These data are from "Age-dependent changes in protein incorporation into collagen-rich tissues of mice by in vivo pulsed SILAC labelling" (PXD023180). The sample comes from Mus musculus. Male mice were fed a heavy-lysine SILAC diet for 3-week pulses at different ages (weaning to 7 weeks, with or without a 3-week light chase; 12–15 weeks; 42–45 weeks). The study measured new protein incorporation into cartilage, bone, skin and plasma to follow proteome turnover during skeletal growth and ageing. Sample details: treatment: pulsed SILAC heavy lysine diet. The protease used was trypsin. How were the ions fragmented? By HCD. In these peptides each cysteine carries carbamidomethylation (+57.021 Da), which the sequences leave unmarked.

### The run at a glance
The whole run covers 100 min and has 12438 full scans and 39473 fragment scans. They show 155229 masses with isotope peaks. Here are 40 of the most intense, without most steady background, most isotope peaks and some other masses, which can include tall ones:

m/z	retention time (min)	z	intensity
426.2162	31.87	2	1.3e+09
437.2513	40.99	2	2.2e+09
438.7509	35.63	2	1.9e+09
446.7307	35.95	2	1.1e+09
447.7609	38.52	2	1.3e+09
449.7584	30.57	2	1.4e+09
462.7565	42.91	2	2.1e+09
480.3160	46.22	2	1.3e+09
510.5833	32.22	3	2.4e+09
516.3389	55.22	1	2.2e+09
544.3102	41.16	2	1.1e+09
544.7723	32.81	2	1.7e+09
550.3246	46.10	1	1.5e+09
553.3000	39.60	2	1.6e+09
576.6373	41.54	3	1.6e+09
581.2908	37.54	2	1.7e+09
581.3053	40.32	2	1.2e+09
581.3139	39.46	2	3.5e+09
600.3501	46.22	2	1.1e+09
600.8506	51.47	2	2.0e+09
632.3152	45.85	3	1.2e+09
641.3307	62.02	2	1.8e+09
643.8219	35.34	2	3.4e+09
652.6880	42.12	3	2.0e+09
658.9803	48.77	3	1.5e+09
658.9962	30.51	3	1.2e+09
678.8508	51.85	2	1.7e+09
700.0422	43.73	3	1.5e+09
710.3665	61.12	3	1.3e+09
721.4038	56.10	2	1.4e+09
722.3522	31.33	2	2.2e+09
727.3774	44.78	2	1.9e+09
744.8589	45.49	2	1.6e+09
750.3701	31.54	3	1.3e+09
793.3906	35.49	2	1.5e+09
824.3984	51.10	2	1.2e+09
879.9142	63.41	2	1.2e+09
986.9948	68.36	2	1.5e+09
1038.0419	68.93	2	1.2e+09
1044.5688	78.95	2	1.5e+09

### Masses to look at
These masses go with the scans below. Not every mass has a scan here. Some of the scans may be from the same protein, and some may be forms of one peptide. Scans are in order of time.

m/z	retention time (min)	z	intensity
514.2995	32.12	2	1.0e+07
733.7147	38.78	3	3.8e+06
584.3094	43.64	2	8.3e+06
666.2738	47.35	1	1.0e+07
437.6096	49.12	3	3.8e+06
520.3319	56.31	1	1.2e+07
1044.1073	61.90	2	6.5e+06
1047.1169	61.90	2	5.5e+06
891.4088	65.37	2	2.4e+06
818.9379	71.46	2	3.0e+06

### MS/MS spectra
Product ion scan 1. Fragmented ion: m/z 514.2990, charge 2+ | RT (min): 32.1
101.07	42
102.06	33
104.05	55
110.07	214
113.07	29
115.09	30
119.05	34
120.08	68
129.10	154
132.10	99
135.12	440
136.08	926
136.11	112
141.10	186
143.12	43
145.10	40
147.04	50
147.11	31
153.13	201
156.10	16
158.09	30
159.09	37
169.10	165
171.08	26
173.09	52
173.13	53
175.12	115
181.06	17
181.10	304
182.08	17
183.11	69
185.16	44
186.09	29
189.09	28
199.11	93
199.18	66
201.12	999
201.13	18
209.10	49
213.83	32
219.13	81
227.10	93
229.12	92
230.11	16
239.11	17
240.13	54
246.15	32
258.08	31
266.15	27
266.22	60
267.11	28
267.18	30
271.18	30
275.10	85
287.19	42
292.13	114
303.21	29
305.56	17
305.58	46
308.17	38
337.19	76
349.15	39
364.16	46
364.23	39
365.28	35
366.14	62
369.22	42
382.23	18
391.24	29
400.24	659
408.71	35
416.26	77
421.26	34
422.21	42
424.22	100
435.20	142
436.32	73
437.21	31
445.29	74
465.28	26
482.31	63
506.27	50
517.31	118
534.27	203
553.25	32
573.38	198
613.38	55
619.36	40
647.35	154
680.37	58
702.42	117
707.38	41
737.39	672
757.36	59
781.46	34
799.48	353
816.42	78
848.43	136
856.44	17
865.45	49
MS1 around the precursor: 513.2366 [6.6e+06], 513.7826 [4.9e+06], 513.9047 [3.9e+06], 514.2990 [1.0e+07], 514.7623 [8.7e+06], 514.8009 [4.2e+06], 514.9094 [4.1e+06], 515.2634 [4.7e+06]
Ion assignments: 153.13 -> y(1) | 266.22 -> y(2) | 365.28 -> y(3) | 436.32 -> y(4) | 573.38 -> y(5) | 287.19 -> y(5)^2 | 702.42 -> y(6) | 799.48 -> y(7) | 400.24 -> y(7)^2 | 229.12 -> b(2) | 135.12 -> y(1)-H2O | 136.11 -> y(1)-NH3 | 781.46 -> y(7)-H2O | 391.24 -> y(7)-H2O^2 | 201.12 -> a(2) | 308.17 -> internal-HAV | 364.16 -> internal-PEH | 421.26 -> internal-HAVL | 435.20 -> internal-PEHA | 437.21 -> internal-EHAV | 534.27 -> internal-PEHAV | 647.35 -> internal-PEHAVL | 102.06 -> imm E | 110.07 -> imm H
Best match: DLPEHAVLK[Label:13C(6)] - firm
Protein: Heterogeneous nuclear ribonucleoprotein U (Hnrnpu, Q8VEK3)

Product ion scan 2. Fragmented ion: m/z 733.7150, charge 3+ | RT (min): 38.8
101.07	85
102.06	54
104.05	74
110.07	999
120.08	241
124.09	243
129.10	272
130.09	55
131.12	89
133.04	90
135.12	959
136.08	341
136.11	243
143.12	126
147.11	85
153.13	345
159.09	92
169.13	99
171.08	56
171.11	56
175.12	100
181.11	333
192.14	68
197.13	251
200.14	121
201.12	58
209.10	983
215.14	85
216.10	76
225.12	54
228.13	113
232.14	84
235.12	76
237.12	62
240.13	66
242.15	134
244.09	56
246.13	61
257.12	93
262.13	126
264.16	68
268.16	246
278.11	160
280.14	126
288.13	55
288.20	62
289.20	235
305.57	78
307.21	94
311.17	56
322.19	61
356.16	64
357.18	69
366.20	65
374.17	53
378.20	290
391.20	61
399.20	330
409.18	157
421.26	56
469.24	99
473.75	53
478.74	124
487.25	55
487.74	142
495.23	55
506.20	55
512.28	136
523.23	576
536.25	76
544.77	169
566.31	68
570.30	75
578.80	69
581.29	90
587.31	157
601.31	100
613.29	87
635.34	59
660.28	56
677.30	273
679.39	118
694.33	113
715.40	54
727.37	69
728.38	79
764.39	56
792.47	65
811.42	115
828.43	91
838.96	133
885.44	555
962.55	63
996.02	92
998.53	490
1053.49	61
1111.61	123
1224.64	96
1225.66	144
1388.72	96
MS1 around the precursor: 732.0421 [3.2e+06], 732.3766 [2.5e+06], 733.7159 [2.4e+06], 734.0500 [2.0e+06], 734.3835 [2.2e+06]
Ion assignments: 153.13 -> y(1) | 268.16 -> y(2) | 399.20 -> y(3) | 512.28 -> y(4) | 727.37 -> y(6) | 828.43 -> y(7) | 885.44 -> y(8) | 998.53 -> y(9) | 1111.61 -> y(10) | 1225.66 -> y(11) | 1388.72 -> y(12) | 838.96 -> y(15)^2 | 996.02 -> y(18)^2 | 209.10 -> b(2) | 280.14 -> b(3) | 409.18 -> b(4) | 523.23 -> b(5) | 677.30 -> b(7) | 811.42 -> b(8) | 487.74 -> b(9)^2 | 544.77 -> b(10)^2 | 601.31 -> b(11)^2 | 135.12 -> y(1)-H2O | 136.11 -> y(1)-NH3 | 262.13 -> b(3)-H2O | 506.20 -> b(5)-NH3 | 660.28 -> b(7)-NH3 | 478.74 -> b(9)-H2O^2 | 536.25 -> b(10)-NH3^2 | 181.11 -> a(2) | 495.23 -> a(5) | 143.12 -> internal-LG-CO | 171.11 -> internal-LG | 192.14 -> internal-GK[Label:13C(6)] | 197.13 -> internal-TI-H2O | 200.14 -> internal-NI-CO | 215.14 -> internal-TI | 216.10 -> internal-TN | 228.13 -> internal-NI | 244.09 -> internal-EN | 278.11 -> internal-YN | 289.20 -> internal-PGK[Label:13C(6)] | 374.17 -> internal-GTNT | 391.20 -> internal-YNI | 566.31 -> internal-PGK[Label:13C(6)]YN | 679.39 -> internal-PGK[Label:13C(6)]YNI | 102.06 -> imm E | 104.05 -> imm M | 110.07 -> imm H | 136.08 -> imm Y
Best match: HAAENPGK[Label:13C(6)]YNILGTNTIMDK[Label:13C(6)] - firm
Protein: Heterogeneous nuclear ribonucleoprotein U (Hnrnpu, Q8VEK3)

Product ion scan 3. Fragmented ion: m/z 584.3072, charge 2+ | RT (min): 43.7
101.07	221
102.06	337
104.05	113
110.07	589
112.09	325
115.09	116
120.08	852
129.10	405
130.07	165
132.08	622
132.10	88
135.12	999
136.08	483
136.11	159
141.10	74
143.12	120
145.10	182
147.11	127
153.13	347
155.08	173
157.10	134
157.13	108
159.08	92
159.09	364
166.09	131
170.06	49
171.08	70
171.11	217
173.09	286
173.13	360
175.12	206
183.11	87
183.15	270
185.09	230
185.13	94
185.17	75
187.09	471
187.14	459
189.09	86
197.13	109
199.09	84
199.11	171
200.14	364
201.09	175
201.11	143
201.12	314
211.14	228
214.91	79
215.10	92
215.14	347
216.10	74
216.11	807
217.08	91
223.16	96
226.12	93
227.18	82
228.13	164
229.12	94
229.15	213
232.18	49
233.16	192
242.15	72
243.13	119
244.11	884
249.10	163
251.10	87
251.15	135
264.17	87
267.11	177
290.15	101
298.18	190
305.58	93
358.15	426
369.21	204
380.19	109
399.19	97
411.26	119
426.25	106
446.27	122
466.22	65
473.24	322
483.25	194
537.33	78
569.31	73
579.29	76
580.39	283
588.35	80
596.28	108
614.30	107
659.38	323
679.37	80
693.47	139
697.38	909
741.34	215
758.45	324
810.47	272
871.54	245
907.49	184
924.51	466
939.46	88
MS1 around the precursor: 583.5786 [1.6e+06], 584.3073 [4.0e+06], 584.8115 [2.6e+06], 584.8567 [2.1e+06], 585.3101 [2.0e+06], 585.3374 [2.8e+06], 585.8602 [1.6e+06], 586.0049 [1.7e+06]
Ion assignments: 153.13 -> y(1) | 369.21 -> y(3) | 483.25 -> y(4) | 697.38 -> y(6) | 810.47 -> y(7) | 924.51 -> y(8) | 244.11 -> b(2) | 358.15 -> b(3) | 135.12 -> y(1)-H2O | 136.11 -> y(1)-NH3 | 264.17 -> y(2)-H2O | 466.22 -> y(4)-NH3 | 679.37 -> y(6)-H2O | 907.49 -> y(8)-NH3 | 216.11 -> a(2) | 102.06 -> imm E | 159.09 -> imm W
Best match: GWNILTNSEK[Label:13C(6)] - firm
Protein: NADH-ubiquinone oxidoreductase 75 kDa subunit, mitochondrial (Ndufs1, Q91VD9)

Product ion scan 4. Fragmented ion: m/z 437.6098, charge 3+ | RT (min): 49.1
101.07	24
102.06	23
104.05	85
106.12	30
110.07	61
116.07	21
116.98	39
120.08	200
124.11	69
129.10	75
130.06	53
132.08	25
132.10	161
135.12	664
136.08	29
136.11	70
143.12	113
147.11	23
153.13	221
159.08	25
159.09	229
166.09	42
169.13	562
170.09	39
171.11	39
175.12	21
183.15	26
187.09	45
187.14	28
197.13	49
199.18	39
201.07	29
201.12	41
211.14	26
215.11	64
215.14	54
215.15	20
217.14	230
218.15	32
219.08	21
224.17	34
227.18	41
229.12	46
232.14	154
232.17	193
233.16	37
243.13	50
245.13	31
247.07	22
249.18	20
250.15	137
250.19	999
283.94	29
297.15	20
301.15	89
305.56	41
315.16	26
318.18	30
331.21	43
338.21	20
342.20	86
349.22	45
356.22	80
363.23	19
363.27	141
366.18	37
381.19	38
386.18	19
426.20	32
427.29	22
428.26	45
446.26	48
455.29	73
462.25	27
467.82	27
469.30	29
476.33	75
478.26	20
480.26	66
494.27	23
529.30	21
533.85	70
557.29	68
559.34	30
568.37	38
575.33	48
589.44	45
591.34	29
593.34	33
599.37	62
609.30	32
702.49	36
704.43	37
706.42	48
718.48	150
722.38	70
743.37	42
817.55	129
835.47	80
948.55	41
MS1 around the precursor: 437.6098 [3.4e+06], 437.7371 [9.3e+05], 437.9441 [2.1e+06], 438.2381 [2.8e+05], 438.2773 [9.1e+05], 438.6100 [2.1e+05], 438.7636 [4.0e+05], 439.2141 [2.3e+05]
Ion assignments: 153.13 -> y(1) | 250.19 -> y(2) | 363.27 -> y(3) | 589.44 -> y(5) | 718.48 -> y(6) | 817.55 -> y(7) | 476.33 -> y(8)^2 | 533.85 -> y(9)^2 | 599.37 -> y(10)^2 | 245.13 -> b(2) | 494.27 -> b(4) | 593.34 -> b(5) | 722.38 -> b(6) | 835.47 -> b(7) | 948.55 -> b(8) | 135.12 -> y(1)-H2O | 136.11 -> y(1)-NH3 | 232.17 -> y(2)-H2O | 467.82 -> y(8)-NH3^2 | 575.33 -> b(5)-H2O | 217.14 -> a(2) | 338.21 -> internal-ELL-H2O | 342.20 -> internal-VEL | 349.22 -> internal-DK[Label:13C(6)]V | 356.22 -> internal-ELL | 363.23 -> internal-K[Label:13C(6)]VE | 381.19 -> internal-MDK[Label:13C(6)] | 455.29 -> internal-VELL | 469.30 -> internal-ELLL | 478.26 -> internal-DK[Label:13C(6)]VE | 480.26 -> internal-MDK[Label:13C(6)]V | 102.06 -> imm E | 104.05 -> imm M
Best match: LMDK[Label:13C(6)]VELLLPK[Label:13C(6)] - firm
Protein: Mitochondrial pyruvate carrier 2 (Mpc2, Q9D023)

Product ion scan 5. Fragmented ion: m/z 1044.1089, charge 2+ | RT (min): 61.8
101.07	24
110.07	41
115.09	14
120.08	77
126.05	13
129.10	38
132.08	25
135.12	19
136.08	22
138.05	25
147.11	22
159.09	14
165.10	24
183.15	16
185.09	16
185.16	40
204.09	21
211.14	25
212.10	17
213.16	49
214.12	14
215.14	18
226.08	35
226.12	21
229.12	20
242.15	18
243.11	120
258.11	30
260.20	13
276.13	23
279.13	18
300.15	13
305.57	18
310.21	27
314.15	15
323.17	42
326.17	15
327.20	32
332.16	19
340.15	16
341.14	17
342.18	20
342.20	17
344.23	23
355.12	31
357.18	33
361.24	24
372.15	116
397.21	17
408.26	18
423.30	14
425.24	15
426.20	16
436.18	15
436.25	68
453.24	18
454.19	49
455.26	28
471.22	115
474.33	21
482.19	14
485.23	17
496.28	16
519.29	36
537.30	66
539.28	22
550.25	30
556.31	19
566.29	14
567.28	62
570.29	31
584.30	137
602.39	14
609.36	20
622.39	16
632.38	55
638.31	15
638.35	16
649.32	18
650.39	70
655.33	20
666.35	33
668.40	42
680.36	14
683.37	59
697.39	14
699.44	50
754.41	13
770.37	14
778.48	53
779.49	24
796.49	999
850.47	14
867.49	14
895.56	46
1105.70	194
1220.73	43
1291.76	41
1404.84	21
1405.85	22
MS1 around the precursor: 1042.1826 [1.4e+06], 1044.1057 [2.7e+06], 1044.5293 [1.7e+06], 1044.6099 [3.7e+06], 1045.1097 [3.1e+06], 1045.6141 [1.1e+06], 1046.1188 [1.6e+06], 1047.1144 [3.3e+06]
Ion assignments: 147.11 -> y(1) | 260.20 -> y(2) | 361.24 -> y(3) | 474.33 -> y(4) | 602.39 -> y(5) | 699.44 -> y(6) | 796.49 -> y(7) | 895.56 -> y(8) | 1105.70 -> y(10) | 1220.73 -> y(11) | 1291.76 -> y(12) | 1404.84 -> y(13) | 213.16 -> b(2) | 327.20 -> b(3) | 455.26 -> b(4) | 584.30 -> b(5) | 683.37 -> b(6) | 867.49 -> b(8) | 129.10 -> y(1)-H2O | 778.48 -> y(7)-H2O | 566.29 -> b(5)-H2O | 567.28 -> b(5)-NH3 | 666.35 -> b(6)-NH3 | 850.47 -> b(8)-NH3 | 185.16 -> a(2) | 556.31 -> a(5) | 183.15 -> internal-PL-CO | 211.14 -> internal-PL | 214.12 -> internal-VN | 215.14 -> internal-LT | 226.12 -> internal-PQ | 229.12 -> internal-EV | 242.15 -> internal-QL | 243.11 -> internal-NQ | 258.11 -> internal-QE | 300.15 -> internal-LAD | 310.21 -> internal-PLV | 323.17 -> internal-PPQ | 326.17 -> internal-DPL | 342.18 -> internal-VNQ | 342.20 -> internal-EVL | 357.18 -> internal-QEV | 372.15 -> internal-NQE | 397.21 -> internal-LADP | 425.24 -> internal-DPLV | 436.25 -> internal-PPQL | 471.22 -> internal-VNQE | 537.30 -> internal-PPQLT | 632.38 -> internal-PLVPPQ | 650.39 -> internal-PPQLTI | 101.07 -> imm Q | 1405.85 -> y(13) 13C
Best match: LVNQEVLADPLVPPQLTIK - firm
Protein: NADH-ubiquinone oxidoreductase 75 kDa subunit, mitochondrial (Ndufs1, Q91VD9)

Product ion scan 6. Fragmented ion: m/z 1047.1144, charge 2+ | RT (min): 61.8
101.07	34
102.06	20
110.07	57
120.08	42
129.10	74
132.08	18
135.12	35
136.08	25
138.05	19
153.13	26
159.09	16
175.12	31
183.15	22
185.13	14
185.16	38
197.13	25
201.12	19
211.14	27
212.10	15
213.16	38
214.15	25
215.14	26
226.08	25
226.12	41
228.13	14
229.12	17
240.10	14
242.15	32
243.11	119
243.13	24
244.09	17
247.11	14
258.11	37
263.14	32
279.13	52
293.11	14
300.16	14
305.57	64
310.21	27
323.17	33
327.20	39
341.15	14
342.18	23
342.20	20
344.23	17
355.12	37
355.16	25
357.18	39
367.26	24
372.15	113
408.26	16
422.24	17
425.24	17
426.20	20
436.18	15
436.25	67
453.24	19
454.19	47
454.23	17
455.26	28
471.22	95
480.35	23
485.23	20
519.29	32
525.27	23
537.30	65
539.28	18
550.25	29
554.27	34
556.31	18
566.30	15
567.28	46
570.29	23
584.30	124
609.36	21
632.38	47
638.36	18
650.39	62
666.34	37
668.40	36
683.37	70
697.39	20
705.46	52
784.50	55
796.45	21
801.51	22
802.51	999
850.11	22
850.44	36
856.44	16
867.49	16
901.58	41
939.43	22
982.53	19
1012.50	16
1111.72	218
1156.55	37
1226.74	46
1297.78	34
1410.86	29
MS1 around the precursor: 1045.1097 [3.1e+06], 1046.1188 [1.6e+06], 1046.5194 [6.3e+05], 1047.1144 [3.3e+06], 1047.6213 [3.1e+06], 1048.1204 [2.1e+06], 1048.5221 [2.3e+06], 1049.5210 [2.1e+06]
Compared with scan 5, this peptide measures about 6.01 Da heavier. Recurring here: scan 5's b(2), b(3), b(4), b(5), b(6) and b(8). Shifted by that mass: scan 5's y(3) to 367.26, y(4) to 480.35, y(6) to 705.46, y(7) to 802.51, y(8) to 901.58.
Ion assignments: 153.13 -> y(1) | 367.26 -> y(3) | 480.35 -> y(4) | 705.46 -> y(6) | 802.51 -> y(7) | 901.58 -> y(8) | 1111.72 -> y(10) | 1226.74 -> y(11) | 1297.78 -> y(12) | 1410.86 -> y(13) | 213.16 -> b(2) | 327.20 -> b(3) | 455.26 -> b(4) | 584.30 -> b(5) | 683.37 -> b(6) | 867.49 -> b(8) | 135.12 -> y(1)-H2O | 784.50 -> y(7)-H2O | 566.30 -> b(5)-H2O | 567.28 -> b(5)-NH3 | 666.34 -> b(6)-NH3 | 185.16 -> a(2) | 183.15 -> internal-PL-CO | 185.13 -> internal-LA | 197.13 -> internal-VP | 201.12 -> internal-EV-CO | 211.14 -> internal-PL | 214.15 -> internal-QL-CO | 215.14 -> internal-LT | 226.12 -> internal-PQ | 229.12 -> internal-EV | 240.10 -> internal-QE-H2O | 242.15 -> internal-QL | 243.11 -> internal-NQ | 258.11 -> internal-QE | 300.16 -> internal-LAD | 310.21 -> internal-PLV | 323.17 -> internal-PPQ | 342.18 -> internal-VNQ | 342.20 -> internal-EVL | 357.18 -> internal-QEV | 372.15 -> internal-NQE | 422.24 -> internal-VPPQ | 425.24 -> internal-DPLV | 436.25 -> internal-PPQL | 471.22 -> internal-VNQE | 537.30 -> internal-PPQLT | 632.38 -> internal-PLVPPQ | 650.39 -> internal-PPQLTI | 101.07 -> imm Q | 102.06 -> imm E
Best match: LVNQEVLADPLVPPQLTIK[Label:13C(6)] - firm
Protein: NADH-ubiquinone oxidoreductase 75 kDa subunit, mitochondrial (Ndufs1, Q91VD9)

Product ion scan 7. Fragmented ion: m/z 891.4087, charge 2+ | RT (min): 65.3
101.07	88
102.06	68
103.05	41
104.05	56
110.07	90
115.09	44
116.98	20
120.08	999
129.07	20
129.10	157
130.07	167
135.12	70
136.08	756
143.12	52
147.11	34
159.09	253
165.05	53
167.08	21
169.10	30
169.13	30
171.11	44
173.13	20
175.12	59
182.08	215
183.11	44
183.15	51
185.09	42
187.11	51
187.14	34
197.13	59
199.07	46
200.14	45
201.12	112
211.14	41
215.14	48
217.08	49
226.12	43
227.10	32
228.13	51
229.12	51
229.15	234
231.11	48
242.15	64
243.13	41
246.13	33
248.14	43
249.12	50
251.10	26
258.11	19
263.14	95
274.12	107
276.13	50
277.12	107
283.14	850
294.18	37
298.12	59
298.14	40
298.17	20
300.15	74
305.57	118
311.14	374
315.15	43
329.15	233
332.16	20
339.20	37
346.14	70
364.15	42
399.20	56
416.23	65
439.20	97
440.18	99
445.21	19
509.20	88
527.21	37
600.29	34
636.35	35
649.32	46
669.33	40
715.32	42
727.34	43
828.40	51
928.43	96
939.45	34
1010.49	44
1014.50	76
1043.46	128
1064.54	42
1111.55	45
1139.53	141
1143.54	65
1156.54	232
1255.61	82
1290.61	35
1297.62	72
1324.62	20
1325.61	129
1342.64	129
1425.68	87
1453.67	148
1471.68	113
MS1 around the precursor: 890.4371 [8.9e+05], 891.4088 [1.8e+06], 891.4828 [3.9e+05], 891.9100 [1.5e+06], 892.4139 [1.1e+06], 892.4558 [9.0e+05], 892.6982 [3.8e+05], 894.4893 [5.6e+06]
Ion assignments: 182.08 -> y(1) | 329.15 -> y(2) | 928.43 -> y(6) | 1043.46 -> y(7) | 1156.54 -> y(8) | 1255.61 -> y(9) | 1342.64 -> y(10) | 1471.68 -> y(11) | 311.14 -> b(2) | 440.18 -> b(3) | 527.21 -> b(4) | 1010.49 -> b(8) | 1139.53 -> b(9) | 1325.61 -> b(10) | 1453.67 -> b(11) | 727.34 -> b(11)^2 | 439.20 -> y(3)-H2O | 1324.62 -> y(10)-H2O | 509.20 -> b(4)-H2O | 283.14 -> a(2) | 1111.55 -> a(9) | 1297.62 -> a(10) | 1425.68 -> a(11) | 169.10 -> internal-SV-H2O | 187.11 -> internal-SV | 199.07 -> internal-ES-H2O | 201.12 -> internal-LD-CO | 217.08 -> internal-ES | 229.12 -> internal-LD | 248.14 -> internal-QF-CO | 249.12 -> internal-FE-CO | 276.13 -> internal-QF | 277.12 -> internal-FE | 315.15 -> internal-WQ | 346.14 -> internal-FES-H2O | 364.15 -> internal-FES | 600.29 -> internal-REWQ | 101.07 -> imm Q | 102.06 -> imm E | 120.08 -> imm F | 136.08 -> imm Y | 159.09 -> imm W
Best match: YFESVLDREWQFY - firm
Protein: Dermatopontin (Dpt, Q9QZZ6)

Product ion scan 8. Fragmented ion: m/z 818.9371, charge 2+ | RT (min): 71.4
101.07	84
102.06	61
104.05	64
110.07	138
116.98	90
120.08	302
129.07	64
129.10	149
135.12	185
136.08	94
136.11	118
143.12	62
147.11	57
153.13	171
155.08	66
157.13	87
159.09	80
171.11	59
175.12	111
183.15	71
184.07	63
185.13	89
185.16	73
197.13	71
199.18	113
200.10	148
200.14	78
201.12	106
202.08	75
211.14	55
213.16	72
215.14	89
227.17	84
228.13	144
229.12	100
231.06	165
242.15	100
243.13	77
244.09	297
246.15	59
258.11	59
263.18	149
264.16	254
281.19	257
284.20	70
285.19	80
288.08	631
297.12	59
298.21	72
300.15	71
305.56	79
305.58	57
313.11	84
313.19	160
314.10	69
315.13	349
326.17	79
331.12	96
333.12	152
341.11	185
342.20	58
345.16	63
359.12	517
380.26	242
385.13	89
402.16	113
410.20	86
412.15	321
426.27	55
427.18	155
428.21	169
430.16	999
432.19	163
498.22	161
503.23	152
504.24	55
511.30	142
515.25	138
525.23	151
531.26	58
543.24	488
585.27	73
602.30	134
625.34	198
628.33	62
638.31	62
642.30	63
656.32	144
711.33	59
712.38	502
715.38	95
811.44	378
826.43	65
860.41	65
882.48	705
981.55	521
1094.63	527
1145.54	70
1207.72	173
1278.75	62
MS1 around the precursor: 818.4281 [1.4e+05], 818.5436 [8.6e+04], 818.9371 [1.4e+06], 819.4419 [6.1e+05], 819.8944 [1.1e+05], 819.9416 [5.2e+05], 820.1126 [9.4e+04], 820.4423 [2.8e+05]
Ion assignments: 153.13 -> y(1) | 281.19 -> y(2) | 380.26 -> y(3) | 511.30 -> y(4) | 625.34 -> y(5) | 712.38 -> y(6) | 811.44 -> y(7) | 882.48 -> y(8) | 981.55 -> y(9) | 1094.63 -> y(10) | 1207.72 -> y(11) | 1278.75 -> y(12) | 231.06 -> b(2) | 288.08 -> b(3) | 359.12 -> b(4) | 430.16 -> b(5) | 543.24 -> b(6) | 656.32 -> b(7) | 826.43 -> b(9) | 135.12 -> y(1)-H2O | 136.11 -> y(1)-NH3 | 263.18 -> y(2)-H2O | 264.16 -> y(2)-NH3 | 341.11 -> b(4)-H2O | 412.15 -> b(5)-H2O | 525.23 -> b(6)-H2O | 638.31 -> b(7)-H2O | 331.12 -> a(4) | 402.16 -> a(5) | 515.25 -> a(6) | 628.33 -> a(7) | 129.07 -> internal-GA | 143.12 -> internal-VA-CO | 157.13 -> internal-AI-CO | 171.11 -> internal-VA | 184.07 -> internal-SN-H2O | 185.13 -> internal-AI | 185.16 -> internal-LV-CO | 199.18 -> internal-IL-CO | 200.10 -> internal-GAA | 200.14 -> internal-VQ-CO | 202.08 -> internal-SN | 213.16 -> internal-LV | 227.17 -> internal-IL | 228.13 -> internal-VQ | 244.09 -> internal-DGA | 284.20 -> internal-LVA | 298.21 -> internal-AIL | 313.19 -> internal-GAAI | 315.13 -> internal-DGAA | 333.12 -> internal-SNM | 345.16 -> internal-NMV | 432.19 -> internal-VSNM | 101.07 -> imm Q | 104.05 -> imm M
Best match: DDGAAILVAVSNMVQK[Label:13C(6)] - firm
Protein: NADH-ubiquinone oxidoreductase 75 kDa subunit, mitochondrial (Ndufs1, Q91VD9)

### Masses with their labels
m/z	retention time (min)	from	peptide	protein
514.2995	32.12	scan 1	DLPEHAVLK[Label:13C(6)]	Hnrnpu
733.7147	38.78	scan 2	HAAENPGK[Label:13C(6)]YNILGTNTIMDK[Label:13C(6)]	Hnrnpu
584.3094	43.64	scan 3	GWNILTNSEK[Label:13C(6)]	Ndufs1
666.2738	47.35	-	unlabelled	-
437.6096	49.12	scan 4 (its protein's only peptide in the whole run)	LMDK[Label:13C(6)]VELLLPK[Label:13C(6)]	Mpc2 (rests on one peptide)
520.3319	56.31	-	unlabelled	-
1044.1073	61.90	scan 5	LVNQEVLADPLVPPQLTIK	Ndufs1
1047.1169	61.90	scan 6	LVNQEVLADPLVPPQLTIK[Label:13C(6)]	Ndufs1
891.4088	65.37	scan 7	YFESVLDREWQFY	Dpt
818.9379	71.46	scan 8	DDGAAILVAVSNMVQK[Label:13C(6)]	Ndufs1

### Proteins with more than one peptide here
- Scans 1 and 2: 2 peptides of Heterogeneous nuclear ribonucleoprotein U (Hnrnpu, Q8VEK3). These scans cover residues 493-512 and 603-611 of its 800 residues.
- Scans 3, 5, 6 and 8: 3 peptides of NADH-ubiquinone oxidoreductase 75 kDa subunit, mitochondrial (Ndufs1, Q91VD9). These scans cover residues 99-108, 484-499 and 674-692 of its 727 residues.